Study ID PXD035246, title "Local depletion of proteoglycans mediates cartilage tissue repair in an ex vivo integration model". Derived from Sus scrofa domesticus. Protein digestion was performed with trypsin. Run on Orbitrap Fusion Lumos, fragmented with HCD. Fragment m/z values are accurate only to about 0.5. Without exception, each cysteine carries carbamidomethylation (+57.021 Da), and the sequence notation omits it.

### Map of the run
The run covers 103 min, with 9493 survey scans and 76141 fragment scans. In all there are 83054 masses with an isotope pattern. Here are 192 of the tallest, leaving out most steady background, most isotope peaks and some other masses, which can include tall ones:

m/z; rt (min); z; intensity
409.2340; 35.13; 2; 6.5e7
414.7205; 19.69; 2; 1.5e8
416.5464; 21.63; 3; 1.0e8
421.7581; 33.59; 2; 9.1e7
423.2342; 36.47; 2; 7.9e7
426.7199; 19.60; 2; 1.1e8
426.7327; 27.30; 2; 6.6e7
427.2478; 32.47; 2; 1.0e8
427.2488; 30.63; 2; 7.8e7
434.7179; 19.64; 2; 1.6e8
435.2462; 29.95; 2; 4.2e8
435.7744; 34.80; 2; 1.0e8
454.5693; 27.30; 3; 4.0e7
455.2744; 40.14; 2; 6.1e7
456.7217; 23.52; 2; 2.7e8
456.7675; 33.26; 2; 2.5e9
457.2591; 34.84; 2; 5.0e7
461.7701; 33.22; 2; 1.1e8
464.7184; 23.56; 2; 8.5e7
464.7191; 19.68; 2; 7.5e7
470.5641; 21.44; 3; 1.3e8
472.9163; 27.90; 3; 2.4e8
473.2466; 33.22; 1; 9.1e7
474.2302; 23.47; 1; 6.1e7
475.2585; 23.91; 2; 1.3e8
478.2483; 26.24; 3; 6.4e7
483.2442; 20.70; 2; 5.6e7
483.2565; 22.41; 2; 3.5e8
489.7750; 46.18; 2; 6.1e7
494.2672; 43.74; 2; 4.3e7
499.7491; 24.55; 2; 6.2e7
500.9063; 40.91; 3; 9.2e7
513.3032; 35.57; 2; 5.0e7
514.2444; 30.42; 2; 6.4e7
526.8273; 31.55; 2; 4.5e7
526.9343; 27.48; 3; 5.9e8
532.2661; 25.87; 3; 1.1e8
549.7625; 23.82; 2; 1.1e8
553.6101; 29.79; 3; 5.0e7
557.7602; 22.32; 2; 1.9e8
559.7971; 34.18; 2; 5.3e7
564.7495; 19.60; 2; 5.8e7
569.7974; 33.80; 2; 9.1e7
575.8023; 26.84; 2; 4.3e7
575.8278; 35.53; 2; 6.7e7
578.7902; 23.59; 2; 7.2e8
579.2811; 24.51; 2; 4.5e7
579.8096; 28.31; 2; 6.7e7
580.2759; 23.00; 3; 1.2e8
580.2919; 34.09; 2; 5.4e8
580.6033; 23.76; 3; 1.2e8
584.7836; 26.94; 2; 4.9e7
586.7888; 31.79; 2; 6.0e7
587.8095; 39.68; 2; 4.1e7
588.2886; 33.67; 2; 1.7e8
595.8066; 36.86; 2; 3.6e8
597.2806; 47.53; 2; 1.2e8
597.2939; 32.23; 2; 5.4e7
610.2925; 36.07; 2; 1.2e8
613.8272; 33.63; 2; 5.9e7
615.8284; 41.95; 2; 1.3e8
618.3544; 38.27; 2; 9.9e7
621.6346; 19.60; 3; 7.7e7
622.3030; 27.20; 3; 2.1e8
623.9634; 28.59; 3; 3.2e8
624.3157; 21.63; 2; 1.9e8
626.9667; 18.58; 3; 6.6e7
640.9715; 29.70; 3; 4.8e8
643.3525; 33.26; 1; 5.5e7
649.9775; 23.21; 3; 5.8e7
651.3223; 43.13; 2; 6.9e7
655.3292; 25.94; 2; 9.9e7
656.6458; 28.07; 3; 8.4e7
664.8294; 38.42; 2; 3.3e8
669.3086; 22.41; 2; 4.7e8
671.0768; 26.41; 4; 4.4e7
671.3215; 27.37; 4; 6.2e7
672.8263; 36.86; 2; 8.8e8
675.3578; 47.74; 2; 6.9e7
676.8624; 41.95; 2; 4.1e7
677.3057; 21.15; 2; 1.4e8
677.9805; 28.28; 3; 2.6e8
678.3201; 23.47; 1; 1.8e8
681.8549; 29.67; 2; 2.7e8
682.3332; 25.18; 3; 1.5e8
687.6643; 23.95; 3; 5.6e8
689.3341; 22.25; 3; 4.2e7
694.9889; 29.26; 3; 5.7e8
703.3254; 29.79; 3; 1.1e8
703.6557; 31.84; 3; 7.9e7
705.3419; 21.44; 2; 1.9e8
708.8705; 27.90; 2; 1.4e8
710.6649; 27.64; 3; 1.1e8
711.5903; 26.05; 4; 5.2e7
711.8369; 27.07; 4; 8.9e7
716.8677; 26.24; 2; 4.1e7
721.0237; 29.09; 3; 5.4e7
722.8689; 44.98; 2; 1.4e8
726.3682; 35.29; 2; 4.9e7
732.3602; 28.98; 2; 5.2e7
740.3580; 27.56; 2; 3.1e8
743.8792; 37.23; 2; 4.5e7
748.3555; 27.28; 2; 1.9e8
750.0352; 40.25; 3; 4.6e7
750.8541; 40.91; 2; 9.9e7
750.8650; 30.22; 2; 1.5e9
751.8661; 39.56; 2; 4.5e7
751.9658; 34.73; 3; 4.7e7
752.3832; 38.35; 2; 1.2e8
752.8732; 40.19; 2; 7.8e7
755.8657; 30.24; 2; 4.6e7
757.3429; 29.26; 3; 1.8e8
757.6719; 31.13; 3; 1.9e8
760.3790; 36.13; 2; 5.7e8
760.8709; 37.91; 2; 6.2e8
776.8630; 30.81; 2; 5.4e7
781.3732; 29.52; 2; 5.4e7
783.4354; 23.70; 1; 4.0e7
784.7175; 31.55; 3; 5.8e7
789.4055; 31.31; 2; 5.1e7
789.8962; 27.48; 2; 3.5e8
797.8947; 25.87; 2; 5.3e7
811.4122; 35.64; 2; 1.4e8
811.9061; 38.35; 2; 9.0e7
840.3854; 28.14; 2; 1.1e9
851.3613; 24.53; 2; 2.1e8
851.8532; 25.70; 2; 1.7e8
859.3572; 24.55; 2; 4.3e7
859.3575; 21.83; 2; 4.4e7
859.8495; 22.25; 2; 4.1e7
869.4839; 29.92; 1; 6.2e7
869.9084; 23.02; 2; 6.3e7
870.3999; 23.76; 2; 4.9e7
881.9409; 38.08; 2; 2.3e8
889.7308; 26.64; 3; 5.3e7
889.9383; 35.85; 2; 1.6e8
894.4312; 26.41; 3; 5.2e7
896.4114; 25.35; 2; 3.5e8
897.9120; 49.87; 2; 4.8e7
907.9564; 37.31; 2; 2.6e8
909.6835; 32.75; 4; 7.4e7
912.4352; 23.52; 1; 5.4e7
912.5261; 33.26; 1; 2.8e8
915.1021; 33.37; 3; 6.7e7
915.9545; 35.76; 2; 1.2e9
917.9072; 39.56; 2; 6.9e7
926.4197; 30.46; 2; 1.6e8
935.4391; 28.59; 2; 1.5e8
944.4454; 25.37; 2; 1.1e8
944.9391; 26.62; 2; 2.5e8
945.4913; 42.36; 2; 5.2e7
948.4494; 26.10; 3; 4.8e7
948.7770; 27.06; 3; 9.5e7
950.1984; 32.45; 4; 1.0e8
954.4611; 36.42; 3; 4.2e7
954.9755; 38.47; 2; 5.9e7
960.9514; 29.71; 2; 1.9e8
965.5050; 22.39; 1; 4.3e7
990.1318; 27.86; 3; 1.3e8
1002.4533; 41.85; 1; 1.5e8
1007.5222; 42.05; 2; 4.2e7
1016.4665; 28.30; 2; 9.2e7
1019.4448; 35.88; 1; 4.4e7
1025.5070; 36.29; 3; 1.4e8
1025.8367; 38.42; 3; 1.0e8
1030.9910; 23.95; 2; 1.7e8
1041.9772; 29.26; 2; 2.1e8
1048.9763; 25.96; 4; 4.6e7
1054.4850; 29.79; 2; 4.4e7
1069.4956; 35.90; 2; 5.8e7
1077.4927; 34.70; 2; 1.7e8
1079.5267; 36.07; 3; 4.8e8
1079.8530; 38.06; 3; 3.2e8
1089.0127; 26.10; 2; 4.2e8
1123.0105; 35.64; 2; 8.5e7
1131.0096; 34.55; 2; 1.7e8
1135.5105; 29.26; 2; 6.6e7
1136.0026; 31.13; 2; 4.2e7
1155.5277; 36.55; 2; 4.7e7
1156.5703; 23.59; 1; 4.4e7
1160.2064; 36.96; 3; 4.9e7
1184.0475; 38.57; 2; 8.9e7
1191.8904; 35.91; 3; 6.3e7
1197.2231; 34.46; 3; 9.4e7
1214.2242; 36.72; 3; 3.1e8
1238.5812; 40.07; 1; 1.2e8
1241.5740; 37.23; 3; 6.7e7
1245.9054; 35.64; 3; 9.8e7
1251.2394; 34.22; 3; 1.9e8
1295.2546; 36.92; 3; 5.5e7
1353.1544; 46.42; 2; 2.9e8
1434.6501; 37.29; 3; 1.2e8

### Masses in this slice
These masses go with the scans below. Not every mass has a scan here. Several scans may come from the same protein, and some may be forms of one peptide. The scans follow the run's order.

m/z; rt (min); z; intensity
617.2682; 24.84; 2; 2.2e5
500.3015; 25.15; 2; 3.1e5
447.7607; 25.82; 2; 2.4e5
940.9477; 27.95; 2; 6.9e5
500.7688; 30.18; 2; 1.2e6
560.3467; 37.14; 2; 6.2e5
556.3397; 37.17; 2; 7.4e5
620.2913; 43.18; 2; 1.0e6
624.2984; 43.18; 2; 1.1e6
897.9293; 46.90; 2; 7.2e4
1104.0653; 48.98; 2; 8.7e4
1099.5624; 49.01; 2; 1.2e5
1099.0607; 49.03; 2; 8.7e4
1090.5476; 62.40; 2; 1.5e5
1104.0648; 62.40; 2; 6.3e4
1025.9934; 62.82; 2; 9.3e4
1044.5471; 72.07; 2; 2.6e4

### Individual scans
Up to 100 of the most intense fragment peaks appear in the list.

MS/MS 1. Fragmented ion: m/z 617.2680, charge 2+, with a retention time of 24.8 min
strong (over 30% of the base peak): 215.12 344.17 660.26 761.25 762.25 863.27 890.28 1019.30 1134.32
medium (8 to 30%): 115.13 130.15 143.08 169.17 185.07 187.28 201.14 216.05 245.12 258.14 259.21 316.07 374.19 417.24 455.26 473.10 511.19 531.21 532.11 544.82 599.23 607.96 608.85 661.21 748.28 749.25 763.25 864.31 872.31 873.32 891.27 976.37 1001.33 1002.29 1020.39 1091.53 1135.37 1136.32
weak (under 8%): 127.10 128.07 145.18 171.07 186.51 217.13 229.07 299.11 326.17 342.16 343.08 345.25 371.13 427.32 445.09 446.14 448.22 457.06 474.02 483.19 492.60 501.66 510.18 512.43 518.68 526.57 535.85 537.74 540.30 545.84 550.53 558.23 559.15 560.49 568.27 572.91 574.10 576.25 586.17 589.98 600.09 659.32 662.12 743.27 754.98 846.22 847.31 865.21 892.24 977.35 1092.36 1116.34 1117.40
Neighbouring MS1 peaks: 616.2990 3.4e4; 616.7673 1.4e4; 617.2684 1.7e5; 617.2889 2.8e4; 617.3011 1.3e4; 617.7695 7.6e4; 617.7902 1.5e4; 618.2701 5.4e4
Peaks accounted for: {"185.07": "y1+ +R(+10.01)", "417.24": "y3+ +TM", "531.21": "y4+ +N", "660.26": "y5+ +E", "761.25": "y6+ +T", "890.28": "y7+ +E", "1019.30": "y8+ +E", "1134.32": "y9+ +D", "215.12": "b2+ +VD", "344.17": "b3+ +E", "473.10": "b4+ +E", "574.10": "b5+ +T", "299.11": "y2-NH3+", "743.27": "y6-H2O+", "872.31": "y7-H2O+", "1001.33": "y8-H2O+", "1116.34": "y9-H2O+", "326.17": "b3-H2O+", "455.26": "b4-H2O+", "445.09": "a4+", "316.07": "y2+ or a3+", "532.11": "y4+ iso1", "661.21": "y5+ iso1", "762.25": "y6+ iso1", "891.27": "y7+ iso1", "1002.29": "y8-H2O+ iso1", "1020.39": "y8+ iso1", "1135.37": "y9+ iso1"}
Call: VDEETENTMR(+10.01) - confident
Source protein: Collagen alpha-1(XII) chain (COL12A1, A0A4X1UX90)

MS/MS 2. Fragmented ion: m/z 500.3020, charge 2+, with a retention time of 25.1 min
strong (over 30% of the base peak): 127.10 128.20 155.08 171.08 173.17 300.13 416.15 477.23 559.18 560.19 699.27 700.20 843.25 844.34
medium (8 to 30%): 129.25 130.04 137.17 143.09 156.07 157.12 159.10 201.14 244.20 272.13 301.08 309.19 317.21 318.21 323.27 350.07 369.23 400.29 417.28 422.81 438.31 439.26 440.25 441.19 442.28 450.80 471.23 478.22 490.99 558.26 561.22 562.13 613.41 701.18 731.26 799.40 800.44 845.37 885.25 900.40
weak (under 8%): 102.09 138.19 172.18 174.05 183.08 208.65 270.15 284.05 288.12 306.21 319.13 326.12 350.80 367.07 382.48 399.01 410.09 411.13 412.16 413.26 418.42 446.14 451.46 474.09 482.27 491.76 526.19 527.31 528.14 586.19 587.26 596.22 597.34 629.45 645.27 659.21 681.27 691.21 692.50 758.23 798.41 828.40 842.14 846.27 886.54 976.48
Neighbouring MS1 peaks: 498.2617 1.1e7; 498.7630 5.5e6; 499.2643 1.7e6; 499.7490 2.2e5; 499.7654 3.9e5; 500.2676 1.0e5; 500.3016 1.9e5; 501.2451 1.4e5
Peaks accounted for: {"155.08": "y1+ +K(+8.01)", "309.19": "y3+ +PG", "477.23": "y5+ +PA", "613.41": "y6+ +K(+8.01)", "799.40": "y7+ +W", "400.29": "y7++", "900.40": "y8+ +T", "450.80": "y8++", "201.14": "b2+ +VT", "137.17": "y1-H2O+", "183.08": "b2-H2O+", "369.23": "b3-H2O+", "828.40": "b8-NH3+", "173.17": "a2+", "159.10": "W immonium", "478.22": "y5+ iso1", "800.44": "y7+ iso1"}
Call: VTWK(+8.01)PAPGK(+8.01) - confident
Source protein: Collagen alpha-1(XII) chain (COL12A1, A0A4X1UX90)

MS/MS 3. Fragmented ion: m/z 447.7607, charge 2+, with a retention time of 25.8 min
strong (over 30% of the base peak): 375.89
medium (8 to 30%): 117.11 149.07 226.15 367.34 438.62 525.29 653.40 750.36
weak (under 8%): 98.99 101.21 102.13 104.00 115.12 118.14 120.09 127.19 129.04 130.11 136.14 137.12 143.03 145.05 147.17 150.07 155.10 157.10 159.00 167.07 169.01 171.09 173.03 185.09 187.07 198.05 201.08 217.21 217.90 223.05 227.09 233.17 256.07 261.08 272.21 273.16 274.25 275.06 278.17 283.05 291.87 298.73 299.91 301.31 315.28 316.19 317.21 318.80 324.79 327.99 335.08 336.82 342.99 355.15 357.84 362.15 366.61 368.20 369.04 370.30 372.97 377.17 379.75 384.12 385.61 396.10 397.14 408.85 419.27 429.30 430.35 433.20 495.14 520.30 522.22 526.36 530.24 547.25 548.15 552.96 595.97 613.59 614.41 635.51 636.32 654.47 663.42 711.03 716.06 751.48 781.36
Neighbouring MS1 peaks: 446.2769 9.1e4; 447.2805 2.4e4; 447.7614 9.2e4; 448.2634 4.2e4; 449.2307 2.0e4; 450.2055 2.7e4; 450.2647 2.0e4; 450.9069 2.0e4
Peaks accounted for: {"155.10": "y1+ +K(+8.01)", "256.07": "y2+ +T", "355.15": "y3+ +V", "525.29": "y5+ +GL", "653.40": "y6+ +Q", "750.36": "y7+ +P", "375.89": "y7++", "145.05": "b2+ +GS", "137.12": "y1-H2O+", "636.32": "y6-NH3+", "117.11": "a2+", "226.15": "y4-H2O++ or y4-NH3++", "438.62": "prec-H2O++", "526.36": "y5+ iso1", "654.47": "y6+ iso1", "751.48": "y7+ iso1"}
Call: GSPQGLVTK(+8.01) - confident
Source protein: Collagen alpha-1(XII) chain (COL12A1, A0A4X1UX90)

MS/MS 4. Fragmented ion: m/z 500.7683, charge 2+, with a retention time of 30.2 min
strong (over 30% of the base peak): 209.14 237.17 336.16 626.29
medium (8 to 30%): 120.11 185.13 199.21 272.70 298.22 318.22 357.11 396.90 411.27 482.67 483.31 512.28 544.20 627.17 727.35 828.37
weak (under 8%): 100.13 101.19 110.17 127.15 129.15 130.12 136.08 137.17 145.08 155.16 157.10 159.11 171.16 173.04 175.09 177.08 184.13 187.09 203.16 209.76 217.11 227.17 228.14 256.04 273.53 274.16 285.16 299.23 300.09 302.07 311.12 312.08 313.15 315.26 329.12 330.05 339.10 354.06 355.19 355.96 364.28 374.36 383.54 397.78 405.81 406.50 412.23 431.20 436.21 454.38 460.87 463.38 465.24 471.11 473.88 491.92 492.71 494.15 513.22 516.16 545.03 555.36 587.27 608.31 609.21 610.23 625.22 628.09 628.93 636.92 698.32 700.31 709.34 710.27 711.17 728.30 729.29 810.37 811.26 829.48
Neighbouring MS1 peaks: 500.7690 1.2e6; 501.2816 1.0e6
Peaks accounted for: {"185.13": "y1+ +R(+10.01)", "298.22": "y2+ +L", "411.27": "y3+ +I", "512.28": "y4+ +T", "626.29": "y5+ +N", "727.35": "y6+ +T", "828.37": "y7+ +T", "173.04": "b2+ +GD", "608.31": "y5-H2O+", "709.34": "y6-H2O+", "810.37": "y7-H2O+", "256.04": "b3-H2O+", "357.11": "b4-H2O+", "471.11": "b5-H2O+", "145.08": "a2+", "412.23": "y3+ iso1", "513.22": "y4+ iso1", "627.17": "y5+ iso1", "728.30": "y6+ iso1", "829.48": "y7+ iso1"}
Call: GDTTNTILR(+10.01) - confident
Source protein: Collagen alpha-1(XII) chain (COL12A1, A0A4X1UX90)

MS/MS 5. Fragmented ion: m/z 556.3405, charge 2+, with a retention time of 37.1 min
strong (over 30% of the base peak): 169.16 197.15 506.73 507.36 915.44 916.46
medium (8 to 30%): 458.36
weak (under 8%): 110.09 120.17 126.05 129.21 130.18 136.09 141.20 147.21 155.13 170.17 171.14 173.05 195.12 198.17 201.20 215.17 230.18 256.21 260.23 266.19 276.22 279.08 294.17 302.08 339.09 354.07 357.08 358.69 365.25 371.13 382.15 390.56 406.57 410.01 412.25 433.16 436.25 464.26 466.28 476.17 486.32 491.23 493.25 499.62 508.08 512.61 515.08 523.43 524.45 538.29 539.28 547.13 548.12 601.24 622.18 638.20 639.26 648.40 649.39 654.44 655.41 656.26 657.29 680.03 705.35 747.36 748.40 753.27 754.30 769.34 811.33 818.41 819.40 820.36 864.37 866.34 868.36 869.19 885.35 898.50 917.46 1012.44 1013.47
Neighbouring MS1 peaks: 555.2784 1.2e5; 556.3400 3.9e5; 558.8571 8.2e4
Peaks accounted for: {"147.21": "y1+ +K", "648.40": "y6+", "747.36": "y7+ +V", "818.41": "y8+ +A", "915.44": "y9+ +P", "458.36": "y9++", "1012.44": "y10+ +P", "506.73": "y10++", "197.15": "b2+ +VP", "753.27": "b8+", "169.16": "a2+", "649.39": "y6+ iso1", "748.40": "y7+ iso1", "754.30": "b8+ iso1", "819.40": "y8+ iso1", "916.46": "y9+ iso1", "1013.47": "y10+ iso1"}
Call: VPPAVTSTVLK - confident
Source protein: Collagen alpha-1(XII) chain (COL12A1, A0A4X1UX90)

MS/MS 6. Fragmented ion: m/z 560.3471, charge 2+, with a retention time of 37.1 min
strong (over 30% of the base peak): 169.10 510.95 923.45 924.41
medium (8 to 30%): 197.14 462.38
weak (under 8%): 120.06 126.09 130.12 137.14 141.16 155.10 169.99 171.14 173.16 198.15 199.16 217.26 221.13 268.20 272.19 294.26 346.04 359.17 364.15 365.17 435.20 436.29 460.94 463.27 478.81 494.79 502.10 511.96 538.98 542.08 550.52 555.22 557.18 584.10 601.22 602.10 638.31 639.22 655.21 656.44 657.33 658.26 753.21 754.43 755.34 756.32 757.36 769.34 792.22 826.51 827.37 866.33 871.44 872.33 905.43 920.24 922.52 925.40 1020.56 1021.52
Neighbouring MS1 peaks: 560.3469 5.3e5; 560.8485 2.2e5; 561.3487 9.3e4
Against scan 5, this peptide measures about 8.01 Da heavier. Shared peaks include that scan's b2+ and b8+. Shifted by that mass: that scan's y1+ to 155.10, y6+ to 656.44, y7+ to 755.34, y8+ to 826.51, y9+ to 923.45.
Peaks accounted for: {"155.10": "y1+ +K(+8.01)", "268.20": "y2+ +L", "555.22": "y5+ +STV", "656.44": "y6+ +T", "755.34": "y7+ +V", "826.51": "y8+ +A", "923.45": "y9+ +P", "462.38": "y9++", "1020.56": "y10+ +P", "510.95": "y10++", "197.14": "b2+ +VP", "753.21": "b8+", "638.31": "y6-H2O+", "169.10": "a2+", "657.33": "y6+ iso1", "756.32": "y7+ iso1", "827.37": "y8+ iso1", "924.41": "y9+ iso1", "1021.52": "y10+ iso1"}
Call: VPPAVTSTVLK(+8.01) - confident
Source protein: Collagen alpha-1(XII) chain (COL12A1, A0A4X1UX90)

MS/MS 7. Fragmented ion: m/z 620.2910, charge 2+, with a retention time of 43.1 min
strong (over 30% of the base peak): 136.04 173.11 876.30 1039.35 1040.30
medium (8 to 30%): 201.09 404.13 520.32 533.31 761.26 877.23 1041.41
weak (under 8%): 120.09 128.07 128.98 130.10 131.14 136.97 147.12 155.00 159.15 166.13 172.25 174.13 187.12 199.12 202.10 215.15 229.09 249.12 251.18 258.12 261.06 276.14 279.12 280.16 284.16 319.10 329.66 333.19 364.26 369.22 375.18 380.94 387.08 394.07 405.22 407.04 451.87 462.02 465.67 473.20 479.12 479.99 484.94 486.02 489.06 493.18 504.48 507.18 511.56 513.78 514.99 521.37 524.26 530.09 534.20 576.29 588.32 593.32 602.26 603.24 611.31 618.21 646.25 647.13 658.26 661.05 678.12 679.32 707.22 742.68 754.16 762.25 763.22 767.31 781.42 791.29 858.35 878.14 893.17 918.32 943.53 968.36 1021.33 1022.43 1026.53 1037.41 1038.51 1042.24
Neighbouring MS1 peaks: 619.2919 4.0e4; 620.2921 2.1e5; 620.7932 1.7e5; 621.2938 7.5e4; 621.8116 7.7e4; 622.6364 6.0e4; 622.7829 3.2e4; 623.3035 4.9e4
Peaks accounted for: {"147.12": "y1+ +K", "333.19": "y3+ +GE", "404.13": "y4+ +A", "533.31": "y5+ +E", "646.25": "y6+ +I", "761.26": "y7+ +D", "876.30": "y8+ +D", "1039.35": "y9+ +Y", "520.32": "y9++", "201.09": "b2+ +SL", "364.26": "b3+ +Y", "479.12": "b4+ +D", "130.10": "y1-NH3+", "576.29": "b5-H2O+", "173.11": "a2+", "611.31": "prec-H2O++", "136.04": "Y immonium", "405.22": "y4+ iso1", "479.99": "b4+ iso1", "534.20": "y5+ iso1", "647.13": "y6+ iso1", "762.25": "y7+ iso1", "877.23": "y8+ iso1", "1040.30": "y9+ iso1"}
Call: SLYDDIEAGEK - confident
Source protein: Collagen alpha-1(XII) chain (COL12A1, A0A4X1UX90)

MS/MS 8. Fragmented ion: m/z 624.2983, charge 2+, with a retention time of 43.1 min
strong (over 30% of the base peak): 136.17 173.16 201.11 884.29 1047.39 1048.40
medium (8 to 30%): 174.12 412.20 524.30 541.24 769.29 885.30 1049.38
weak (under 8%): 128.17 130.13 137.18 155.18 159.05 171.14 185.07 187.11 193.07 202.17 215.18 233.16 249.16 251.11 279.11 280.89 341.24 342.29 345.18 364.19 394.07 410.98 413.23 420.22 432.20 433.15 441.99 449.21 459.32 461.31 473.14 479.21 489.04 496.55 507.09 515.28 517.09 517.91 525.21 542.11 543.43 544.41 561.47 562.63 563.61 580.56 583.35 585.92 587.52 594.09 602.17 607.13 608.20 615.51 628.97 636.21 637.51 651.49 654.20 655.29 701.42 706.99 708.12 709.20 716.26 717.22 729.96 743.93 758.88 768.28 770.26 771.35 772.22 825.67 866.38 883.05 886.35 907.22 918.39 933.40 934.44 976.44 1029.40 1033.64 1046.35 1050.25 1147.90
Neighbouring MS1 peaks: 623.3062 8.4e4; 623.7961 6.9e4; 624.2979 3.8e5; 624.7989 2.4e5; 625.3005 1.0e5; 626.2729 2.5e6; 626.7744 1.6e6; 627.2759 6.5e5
Compared with scan 7, this peptide measures about 8.01 Da heavier. Shared peaks include scan 7's b2+, b3+ and b4+. Shifted by that mass: scan 7's y1+ to 155.18, y3+ to 341.24, y4+ to 412.20, y5+ to 541.24, y7+ to 769.29.
Peaks accounted for: {"155.18": "y1+ +K(+8.01)", "341.24": "y3+ +GE", "412.20": "y4+ +A", "541.24": "y5+ +E", "769.29": "y7+ +DI", "884.29": "y8+ +D", "1047.39": "y9+ +Y", "201.11": "b2+ +SL", "364.19": "b3+ +Y", "479.21": "b4+ +D", "594.09": "b5+ +D", "866.38": "y8-H2O+", "1029.40": "y9-H2O+", "173.16": "a2+", "524.30": "y9++ or y5-NH3+", "136.17": "Y immonium", "413.23": "y4+ iso1", "542.11": "y5+ iso1", "770.26": "y7+ iso1", "885.30": "y8+ iso1", "1048.40": "y9+ iso1"}
Call: SLYDDIEAGEK(+8.01) - confident
Source protein: Collagen alpha-1(XII) chain (COL12A1, A0A4X1UX90)

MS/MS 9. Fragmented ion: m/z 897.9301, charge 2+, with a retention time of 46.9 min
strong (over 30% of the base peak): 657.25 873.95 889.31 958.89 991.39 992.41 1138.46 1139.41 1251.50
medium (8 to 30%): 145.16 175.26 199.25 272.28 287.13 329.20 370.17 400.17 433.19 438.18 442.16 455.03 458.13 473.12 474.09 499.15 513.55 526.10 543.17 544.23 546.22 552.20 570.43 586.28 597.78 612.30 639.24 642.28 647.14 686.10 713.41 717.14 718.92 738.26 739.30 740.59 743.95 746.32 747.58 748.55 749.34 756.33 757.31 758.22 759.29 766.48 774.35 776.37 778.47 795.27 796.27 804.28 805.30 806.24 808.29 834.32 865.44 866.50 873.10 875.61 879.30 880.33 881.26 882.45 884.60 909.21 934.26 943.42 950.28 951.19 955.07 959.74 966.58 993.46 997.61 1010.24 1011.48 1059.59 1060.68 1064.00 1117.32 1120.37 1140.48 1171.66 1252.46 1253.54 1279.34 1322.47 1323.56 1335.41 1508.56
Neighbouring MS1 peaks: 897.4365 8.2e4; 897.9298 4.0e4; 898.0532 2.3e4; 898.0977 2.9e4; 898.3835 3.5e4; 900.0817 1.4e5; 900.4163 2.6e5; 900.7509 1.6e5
Peaks accounted for: {"433.19": "y3+ +EER", "546.22": "y4+ +L", "647.14": "y5+ +T", "805.30": "y7+ +GT", "934.26": "y8+ +E", "991.39": "y9+ +G", "1138.46": "y10+ +F", "1251.50": "y11+ +L", "1322.47": "y12+ +A", "1508.56": "y14+ +GE", "287.13": "b4+", "473.12": "b6+ +GE", "544.23": "b7+ +A", "657.25": "b8+ +L", "804.28": "b9+ +F", "455.03": "b6-H2O+", "526.10": "b7-H2O+", "639.24": "b8-H2O+", "889.31": "prec-H2O++", "806.24": "y7+ iso1", "992.41": "y9+ iso1", "1139.41": "y10+ iso1", "1252.46": "y11+ iso1", "1323.56": "y12+ iso1"}
Call: ASGAGEALFGEGTTLEER - confident
Source protein: Collagen alpha-1(XII) chain (COL12A1, A0A4X1UX90)

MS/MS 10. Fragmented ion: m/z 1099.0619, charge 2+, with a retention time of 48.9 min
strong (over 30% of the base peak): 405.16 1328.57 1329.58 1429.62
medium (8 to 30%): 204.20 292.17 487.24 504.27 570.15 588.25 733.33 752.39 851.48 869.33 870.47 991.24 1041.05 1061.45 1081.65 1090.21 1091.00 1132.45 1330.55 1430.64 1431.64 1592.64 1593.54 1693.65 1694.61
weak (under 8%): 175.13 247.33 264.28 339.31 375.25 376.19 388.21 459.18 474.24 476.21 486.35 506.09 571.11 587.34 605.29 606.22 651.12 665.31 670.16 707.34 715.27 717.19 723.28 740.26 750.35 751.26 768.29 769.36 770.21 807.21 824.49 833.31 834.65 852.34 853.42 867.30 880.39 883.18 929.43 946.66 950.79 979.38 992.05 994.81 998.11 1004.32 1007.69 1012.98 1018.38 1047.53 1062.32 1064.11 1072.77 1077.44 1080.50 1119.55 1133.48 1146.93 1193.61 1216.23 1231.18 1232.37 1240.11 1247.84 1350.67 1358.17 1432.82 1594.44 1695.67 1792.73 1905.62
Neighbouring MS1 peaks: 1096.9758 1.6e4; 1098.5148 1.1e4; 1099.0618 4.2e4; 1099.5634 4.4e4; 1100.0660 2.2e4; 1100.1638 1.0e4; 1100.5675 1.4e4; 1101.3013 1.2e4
Peaks accounted for: {"175.13": "y1+ +R", "375.25": "y3+ +TV", "474.24": "y4+ +V", "1004.32": "y9+", "1061.45": "y10+ +G", "1132.45": "y11+ +A", "1328.57": "y13+ +PV", "1429.62": "y14+ +T", "715.27": "y14++", "1592.64": "y15+ +Y", "1693.65": "y16+ +T", "1792.73": "y17+ +V", "292.17": "b2+ +QY", "405.16": "b3+ +L", "504.27": "b4+ +V", "605.29": "b5+ +T", "768.29": "b6+ +Y", "869.33": "b7+ +T", "1193.61": "b11+", "929.43": "y8-H2O+", "388.21": "b3-NH3+", "487.24": "b4-NH3+", "587.34": "b5-H2O+", "588.25": "b5-NH3+", "750.35": "b6-H2O+", "851.48": "b7-H2O+", "1047.53": "b9-H2O+", "1119.55": "b10-NH3+", "476.21": "a4+", "740.26": "a6+", "1090.21": "prec-H2O++", "1062.32": "y10+ iso1", "1133.48": "y11+ iso1", "1329.58": "y13+ iso1", "1430.64": "y14+ iso1", "1593.54": "y15+ iso1", "1694.61": "y16+ iso1"}
Call: QYLVTYTPVAGGDTQEVTVR - confident
Source protein: Collagen alpha-1(XII) chain (COL12A1, A0A4X1UX90)

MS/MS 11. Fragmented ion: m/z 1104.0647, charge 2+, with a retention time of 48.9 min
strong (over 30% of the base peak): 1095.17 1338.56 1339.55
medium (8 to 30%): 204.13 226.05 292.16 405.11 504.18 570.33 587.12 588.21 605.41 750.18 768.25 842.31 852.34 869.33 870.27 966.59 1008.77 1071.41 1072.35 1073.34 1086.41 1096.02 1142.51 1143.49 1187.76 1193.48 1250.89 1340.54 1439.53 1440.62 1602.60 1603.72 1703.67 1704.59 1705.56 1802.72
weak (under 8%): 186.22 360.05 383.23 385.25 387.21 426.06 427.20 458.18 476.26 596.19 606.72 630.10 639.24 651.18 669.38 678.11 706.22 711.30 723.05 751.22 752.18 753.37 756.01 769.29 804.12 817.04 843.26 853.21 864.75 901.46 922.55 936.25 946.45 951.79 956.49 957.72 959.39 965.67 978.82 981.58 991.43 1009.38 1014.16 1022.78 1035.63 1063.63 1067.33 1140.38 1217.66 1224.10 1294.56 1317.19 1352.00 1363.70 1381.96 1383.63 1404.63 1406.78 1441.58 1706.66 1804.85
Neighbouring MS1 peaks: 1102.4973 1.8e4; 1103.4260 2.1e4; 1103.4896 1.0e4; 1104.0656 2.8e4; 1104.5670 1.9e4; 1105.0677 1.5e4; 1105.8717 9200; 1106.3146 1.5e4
Relative to scan 10, this peptide measures about 10.01 Da heavier. The peaks in common include that scan's b2+, b3+, b4+, b5+, b6+, b7+ and b11+. Moved by the same mass: scan 10's y3+ to 385.25, y10+ to 1071.41, y11+ to 1142.51, y13+ to 1338.56, y14+ to 1439.53.
Peaks accounted for: {"385.25": "y3+ +TVR(+10.01)", "842.31": "y7+", "1071.41": "y10+ +GGD", "1142.51": "y11+ +A", "1338.56": "y13+ +PV", "1439.53": "y14+ +T", "1602.60": "y15+ +Y", "1703.67": "y16+ +T", "1802.72": "y17+ +V", "292.16": "b2+ +QY", "405.11": "b3+ +L", "504.18": "b4+ +V", "605.41": "b5+ +T", "768.25": "b6+ +Y", "869.33": "b7+ +T", "966.59": "b8+ +P", "1193.48": "b11+ +VAG", "596.19": "y5-NH3+", "387.21": "b3-H2O+", "587.12": "b5-H2O+", "588.21": "b5-NH3+", "750.18": "b6-H2O+", "1804.85": "b17-H2O+", "476.26": "a4+", "852.34": "b7-NH3+ or y16++", "1095.17": "prec-H2O++", "1072.35": "y10+ iso1", "1143.49": "y11+ iso1", "1339.55": "y13+ iso1", "1440.62": "y14+ iso1", "1603.72": "y15+ iso1", "1704.59": "y16+ iso1"}
Call: QYLVTYTPVAGGDTQEVTVR(+10.01) - confident
Source protein: Collagen alpha-1(XII) chain (COL12A1, A0A4X1UX90)

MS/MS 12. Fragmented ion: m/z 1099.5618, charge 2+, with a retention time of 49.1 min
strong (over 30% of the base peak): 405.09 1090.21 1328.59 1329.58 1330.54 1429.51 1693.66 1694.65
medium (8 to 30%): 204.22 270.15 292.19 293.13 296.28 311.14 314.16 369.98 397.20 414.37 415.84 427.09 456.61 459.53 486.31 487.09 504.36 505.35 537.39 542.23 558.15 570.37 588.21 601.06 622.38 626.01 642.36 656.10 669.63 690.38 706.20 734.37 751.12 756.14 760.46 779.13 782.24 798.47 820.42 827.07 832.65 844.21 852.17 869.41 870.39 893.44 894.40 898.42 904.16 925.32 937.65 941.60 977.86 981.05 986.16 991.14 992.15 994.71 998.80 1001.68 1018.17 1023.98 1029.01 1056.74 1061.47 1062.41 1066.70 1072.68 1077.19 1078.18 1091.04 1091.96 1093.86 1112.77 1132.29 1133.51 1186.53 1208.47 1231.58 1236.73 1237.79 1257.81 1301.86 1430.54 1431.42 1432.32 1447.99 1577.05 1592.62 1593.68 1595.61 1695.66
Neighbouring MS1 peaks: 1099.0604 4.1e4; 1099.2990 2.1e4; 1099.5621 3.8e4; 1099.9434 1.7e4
Peaks accounted for: {"1061.47": "y10+", "1132.29": "y11+ +A", "1231.58": "y12+ +V", "1328.59": "y13+ +P", "1429.51": "y14+ +T", "1592.62": "y15+ +Y", "1693.66": "y16+ +T", "292.19": "b2+ +QY", "405.09": "b3+ +L", "504.36": "b4+ +V", "869.41": "b7+ +TYT", "486.31": "b4-H2O+", "588.21": "b5-NH3+", "1090.21": "prec-H2O++", "1062.41": "y10+ iso1", "1329.58": "y13+ iso1", "1430.54": "y14+ iso1", "1593.68": "y15+ iso1", "1694.65": "y16+ iso1"}
Call: QYLVTYTPVAGGDTQEVTVR at M+1 - confident
Source protein: Collagen alpha-1(XII) chain (COL12A1, A0A4X1UX90)

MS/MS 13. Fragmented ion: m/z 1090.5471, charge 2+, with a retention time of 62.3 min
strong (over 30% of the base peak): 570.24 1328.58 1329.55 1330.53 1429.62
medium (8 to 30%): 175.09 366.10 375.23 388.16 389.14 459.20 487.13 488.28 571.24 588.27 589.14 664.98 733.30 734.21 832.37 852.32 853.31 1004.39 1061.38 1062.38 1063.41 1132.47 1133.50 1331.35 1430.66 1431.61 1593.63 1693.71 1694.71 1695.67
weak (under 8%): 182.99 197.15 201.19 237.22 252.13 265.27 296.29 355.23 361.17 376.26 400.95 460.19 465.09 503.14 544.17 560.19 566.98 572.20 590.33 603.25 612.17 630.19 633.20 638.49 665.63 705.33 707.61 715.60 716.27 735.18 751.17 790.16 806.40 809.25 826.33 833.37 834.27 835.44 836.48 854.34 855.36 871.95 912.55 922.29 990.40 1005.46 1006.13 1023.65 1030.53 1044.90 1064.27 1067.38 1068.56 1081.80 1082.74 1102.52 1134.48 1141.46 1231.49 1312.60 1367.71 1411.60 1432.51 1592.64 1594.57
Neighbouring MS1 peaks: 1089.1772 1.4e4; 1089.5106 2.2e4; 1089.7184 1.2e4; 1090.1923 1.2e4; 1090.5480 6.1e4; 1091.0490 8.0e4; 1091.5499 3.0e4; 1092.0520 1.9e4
Compared with scan 10, this peptide measures about 17.03 Da lighter. The peaks in common include scan 10's y3+, y9+, y10+, y11+, y13+, y14+, y15+ and y16+. Moved by the same mass: that scan's b3+ to 388.16, b4+ to 487.13, b5+ to 588.27, b6+ to 751.17, b7+ to 852.32.
Peaks accounted for: {"175.09": "y1+ +R", "375.23": "y3+ +TV", "603.25": "y5+ +EV", "832.37": "y7+ +TQ", "1004.39": "y9+ +GD", "1061.38": "y10+ +G", "1132.47": "y11+ +A", "1231.49": "y12+ +V", "1328.58": "y13+ +P", "664.98": "y13++", "1429.62": "y14+ +T", "1592.64": "y15+ +Y", "1693.71": "y16+ +T", "388.16": "b3+ +(-17.03)-QYL", "487.13": "b4+ +V", "588.27": "b5+ +T", "751.17": "b6+ +Y", "852.32": "b7+ +T", "1411.60": "y14-H2O+", "570.24": "b5-H2O+", "733.30": "b6-H2O+", "835.44": "b7-NH3+", "1030.53": "b9-H2O+", "1102.52": "b10-NH3+", "459.20": "a4+", "560.19": "a5+", "376.26": "y3+ iso1", "833.37": "y7+ iso1", "1005.46": "y9+ iso1", "1133.50": "y11+ iso1", "1329.55": "y13+ iso1", "1430.66": "y14+ iso1", "1694.71": "y16+ iso1"}
Call: (-17.03)-QYLVTYTPVAGGDTQEVTVR - confident
Source protein: Collagen alpha-1(XII) chain (COL12A1, A0A4X1UX90)

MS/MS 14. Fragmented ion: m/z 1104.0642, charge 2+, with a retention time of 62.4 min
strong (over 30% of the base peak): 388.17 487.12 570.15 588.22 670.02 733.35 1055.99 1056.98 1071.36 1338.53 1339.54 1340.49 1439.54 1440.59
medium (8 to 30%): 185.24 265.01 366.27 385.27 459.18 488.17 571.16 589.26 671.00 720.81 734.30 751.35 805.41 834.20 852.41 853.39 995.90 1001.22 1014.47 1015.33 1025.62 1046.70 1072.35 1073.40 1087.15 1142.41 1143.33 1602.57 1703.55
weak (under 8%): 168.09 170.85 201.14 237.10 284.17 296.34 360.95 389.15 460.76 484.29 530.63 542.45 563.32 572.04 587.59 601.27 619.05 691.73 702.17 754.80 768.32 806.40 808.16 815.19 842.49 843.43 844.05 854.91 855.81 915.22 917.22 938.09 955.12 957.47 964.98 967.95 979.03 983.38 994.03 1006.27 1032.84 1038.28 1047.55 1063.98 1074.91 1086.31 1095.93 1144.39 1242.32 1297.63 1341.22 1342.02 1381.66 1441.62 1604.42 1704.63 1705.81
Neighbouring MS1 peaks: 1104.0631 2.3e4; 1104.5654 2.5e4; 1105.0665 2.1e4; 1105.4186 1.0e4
Same precursor as scan 11, but 14 min later. Recurring here: that scan's b6+, y3+, y10+, y11+, y13+, y14+, y15+ and y16+.
Peaks accounted for: {"284.17": "y2+ +VR(+10.01)", "385.27": "y3+ +T", "484.29": "y4+ +V", "957.47": "y8+", "1014.47": "y9+ +G", "1071.36": "y10+ +G", "1142.41": "y11+ +A", "1338.53": "y13+ +PV", "670.02": "y13++", "1439.54": "y14+ +T", "720.81": "y14++", "1602.57": "y15+ +Y", "1703.55": "y16+ +T", "768.32": "b6+", "487.12": "b4-NH3+", "588.22": "b5-NH3+", "751.35": "b6-NH3+", "852.41": "y16++ or b7-NH3+", "488.17": "b4-NH3+ iso1", "589.26": "b5-NH3+ iso1", "1072.35": "y10+ iso1", "1143.33": "y11+ iso1", "1339.54": "y13+ iso1", "1440.59": "y14+ iso1", "1704.63": "y16+ iso1"}
Call: QYLVTYTPVAGGDTQEVTVR(+10.01) - confident
Source protein: Collagen alpha-1(XII) chain (COL12A1, A0A4X1UX90)

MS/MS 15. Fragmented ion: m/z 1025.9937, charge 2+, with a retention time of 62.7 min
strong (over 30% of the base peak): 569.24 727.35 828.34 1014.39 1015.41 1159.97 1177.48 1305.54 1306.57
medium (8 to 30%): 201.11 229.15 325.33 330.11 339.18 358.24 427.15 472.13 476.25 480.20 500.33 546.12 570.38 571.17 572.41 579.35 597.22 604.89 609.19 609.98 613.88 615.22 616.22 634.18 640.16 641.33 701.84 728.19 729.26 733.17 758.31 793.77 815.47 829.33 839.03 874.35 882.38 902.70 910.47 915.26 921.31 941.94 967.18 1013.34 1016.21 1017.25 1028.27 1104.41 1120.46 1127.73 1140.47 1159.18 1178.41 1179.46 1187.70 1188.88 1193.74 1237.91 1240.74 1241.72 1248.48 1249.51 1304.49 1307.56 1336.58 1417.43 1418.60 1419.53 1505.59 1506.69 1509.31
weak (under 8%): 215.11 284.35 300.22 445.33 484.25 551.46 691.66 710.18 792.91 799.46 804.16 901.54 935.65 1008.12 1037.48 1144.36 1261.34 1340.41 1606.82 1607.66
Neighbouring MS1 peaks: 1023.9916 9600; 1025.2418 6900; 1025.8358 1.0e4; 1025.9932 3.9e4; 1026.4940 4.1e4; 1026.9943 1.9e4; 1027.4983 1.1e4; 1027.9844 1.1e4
Peaks accounted for: {"472.13": "y4+", "569.24": "y5+ +P", "640.16": "y6+ +A", "727.35": "y7+ +S", "828.34": "y8+ +T", "1014.39": "y9+ +W", "1177.48": "y10+ +Y", "1248.48": "y11+ +A", "1305.54": "y12+ +G", "1418.60": "y13+ +I", "1505.59": "y14+ +S", "1606.82": "y15+ +T", "229.15": "b2+ +DI", "330.11": "b3+ +T", "546.12": "b5+ +DT", "874.35": "b9+", "1037.48": "b10+ +Y", "427.15": "b4-H2O+", "615.22": "b6-H2O+", "201.11": "a2+", "570.38": "y5+ iso1", "616.22": "b6-H2O+ iso1", "641.33": "y6+ iso1", "829.33": "y8+ iso1", "1015.41": "y9+ iso1", "1178.41": "y10+ iso1", "1249.51": "y11+ iso1", "1306.57": "y12+ iso1", "1419.53": "y13+ iso1", "1506.69": "y14+ iso1", "1607.66": "y15+ iso1"}
Call: DITDTSIGAYWTSAPGMVR(+10.01) - confident
Source protein: Collagen alpha-1(XII) chain (COL12A1, A0A4X1UX90)

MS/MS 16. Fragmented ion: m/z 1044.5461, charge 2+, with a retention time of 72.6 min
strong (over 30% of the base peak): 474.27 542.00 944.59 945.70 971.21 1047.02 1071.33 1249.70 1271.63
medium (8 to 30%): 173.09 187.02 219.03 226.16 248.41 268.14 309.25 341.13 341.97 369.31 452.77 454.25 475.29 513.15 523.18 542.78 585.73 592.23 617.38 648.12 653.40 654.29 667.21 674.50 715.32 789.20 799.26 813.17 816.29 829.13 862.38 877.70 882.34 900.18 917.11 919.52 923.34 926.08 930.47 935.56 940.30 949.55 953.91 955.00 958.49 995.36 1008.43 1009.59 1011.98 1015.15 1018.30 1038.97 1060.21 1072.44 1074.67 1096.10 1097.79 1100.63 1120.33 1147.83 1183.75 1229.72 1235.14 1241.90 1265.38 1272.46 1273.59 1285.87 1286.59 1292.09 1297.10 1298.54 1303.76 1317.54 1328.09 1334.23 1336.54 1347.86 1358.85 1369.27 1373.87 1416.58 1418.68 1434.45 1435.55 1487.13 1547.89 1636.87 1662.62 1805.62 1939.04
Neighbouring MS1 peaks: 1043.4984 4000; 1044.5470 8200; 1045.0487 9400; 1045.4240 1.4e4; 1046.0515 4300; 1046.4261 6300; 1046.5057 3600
Peaks accounted for: {"474.27": "y4+", "715.32": "y6+ +LQ", "958.49": "y8+ +EN", "1071.33": "y9+ +I", "585.73": "y10++ +V", "1271.63": "y11+ +T", "1547.89": "y13+ +IY", "944.59": "y17++", "523.18": "b6-H2O+", "799.26": "b8-H2O+", "173.09": "a2+", "513.15": "a6+", "475.29": "y4+ iso1", "1072.44": "y9+ iso1", "1272.46": "y11+ iso1"}
Call: SLPGDAIYTVIENLQPETK - confident
Source protein: Collagen alpha-1(XII) chain (COL12A1, A0A4X1UX90)

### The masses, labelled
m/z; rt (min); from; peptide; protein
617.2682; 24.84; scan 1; VDEETENTMR(+10.01); COL12A1
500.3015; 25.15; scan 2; VTWK(+8.01)PAPGK(+8.01); COL12A1
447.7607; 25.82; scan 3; GSPQGLVTK(+8.01); COL12A1
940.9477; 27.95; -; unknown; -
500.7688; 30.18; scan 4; GDTTNTILR(+10.01); COL12A1
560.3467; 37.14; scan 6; VPPAVTSTVLK(+8.01); COL12A1
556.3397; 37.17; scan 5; VPPAVTSTVLK; COL12A1
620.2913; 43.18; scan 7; SLYDDIEAGEK; COL12A1
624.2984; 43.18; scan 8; SLYDDIEAGEK(+8.01); COL12A1
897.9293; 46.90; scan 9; ASGAGEALFGEGTTLEER; COL12A1
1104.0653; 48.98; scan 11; QYLVTYTPVAGGDTQEVTVR(+10.01); COL12A1
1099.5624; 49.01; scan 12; QYLVTYTPVAGGDTQEVTVR at M+1; COL12A1
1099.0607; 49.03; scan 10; QYLVTYTPVAGGDTQEVTVR; COL12A1
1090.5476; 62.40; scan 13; (-17.03)-QYLVTYTPVAGGDTQEVTVR; COL12A1
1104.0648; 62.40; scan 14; QYLVTYTPVAGGDTQEVTVR(+10.01); COL12A1
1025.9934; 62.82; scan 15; DITDTSIGAYWTSAPGMVR(+10.01); COL12A1
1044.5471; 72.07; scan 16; SLPGDAIYTVIENLQPETK; COL12A1

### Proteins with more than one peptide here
- Scans 1, 2, 3, 4, 5, 6, 7, 8, 9, 10, 11, 12, 13, 14, 15 and 16: 10 peptides of Collagen alpha-1(XII) chain (COL12A1, A0A4X1UX90). These scans cover residues 844-872, 889-934, 942-971, 1005-1023 and 1044-1054 of its 3120 residues.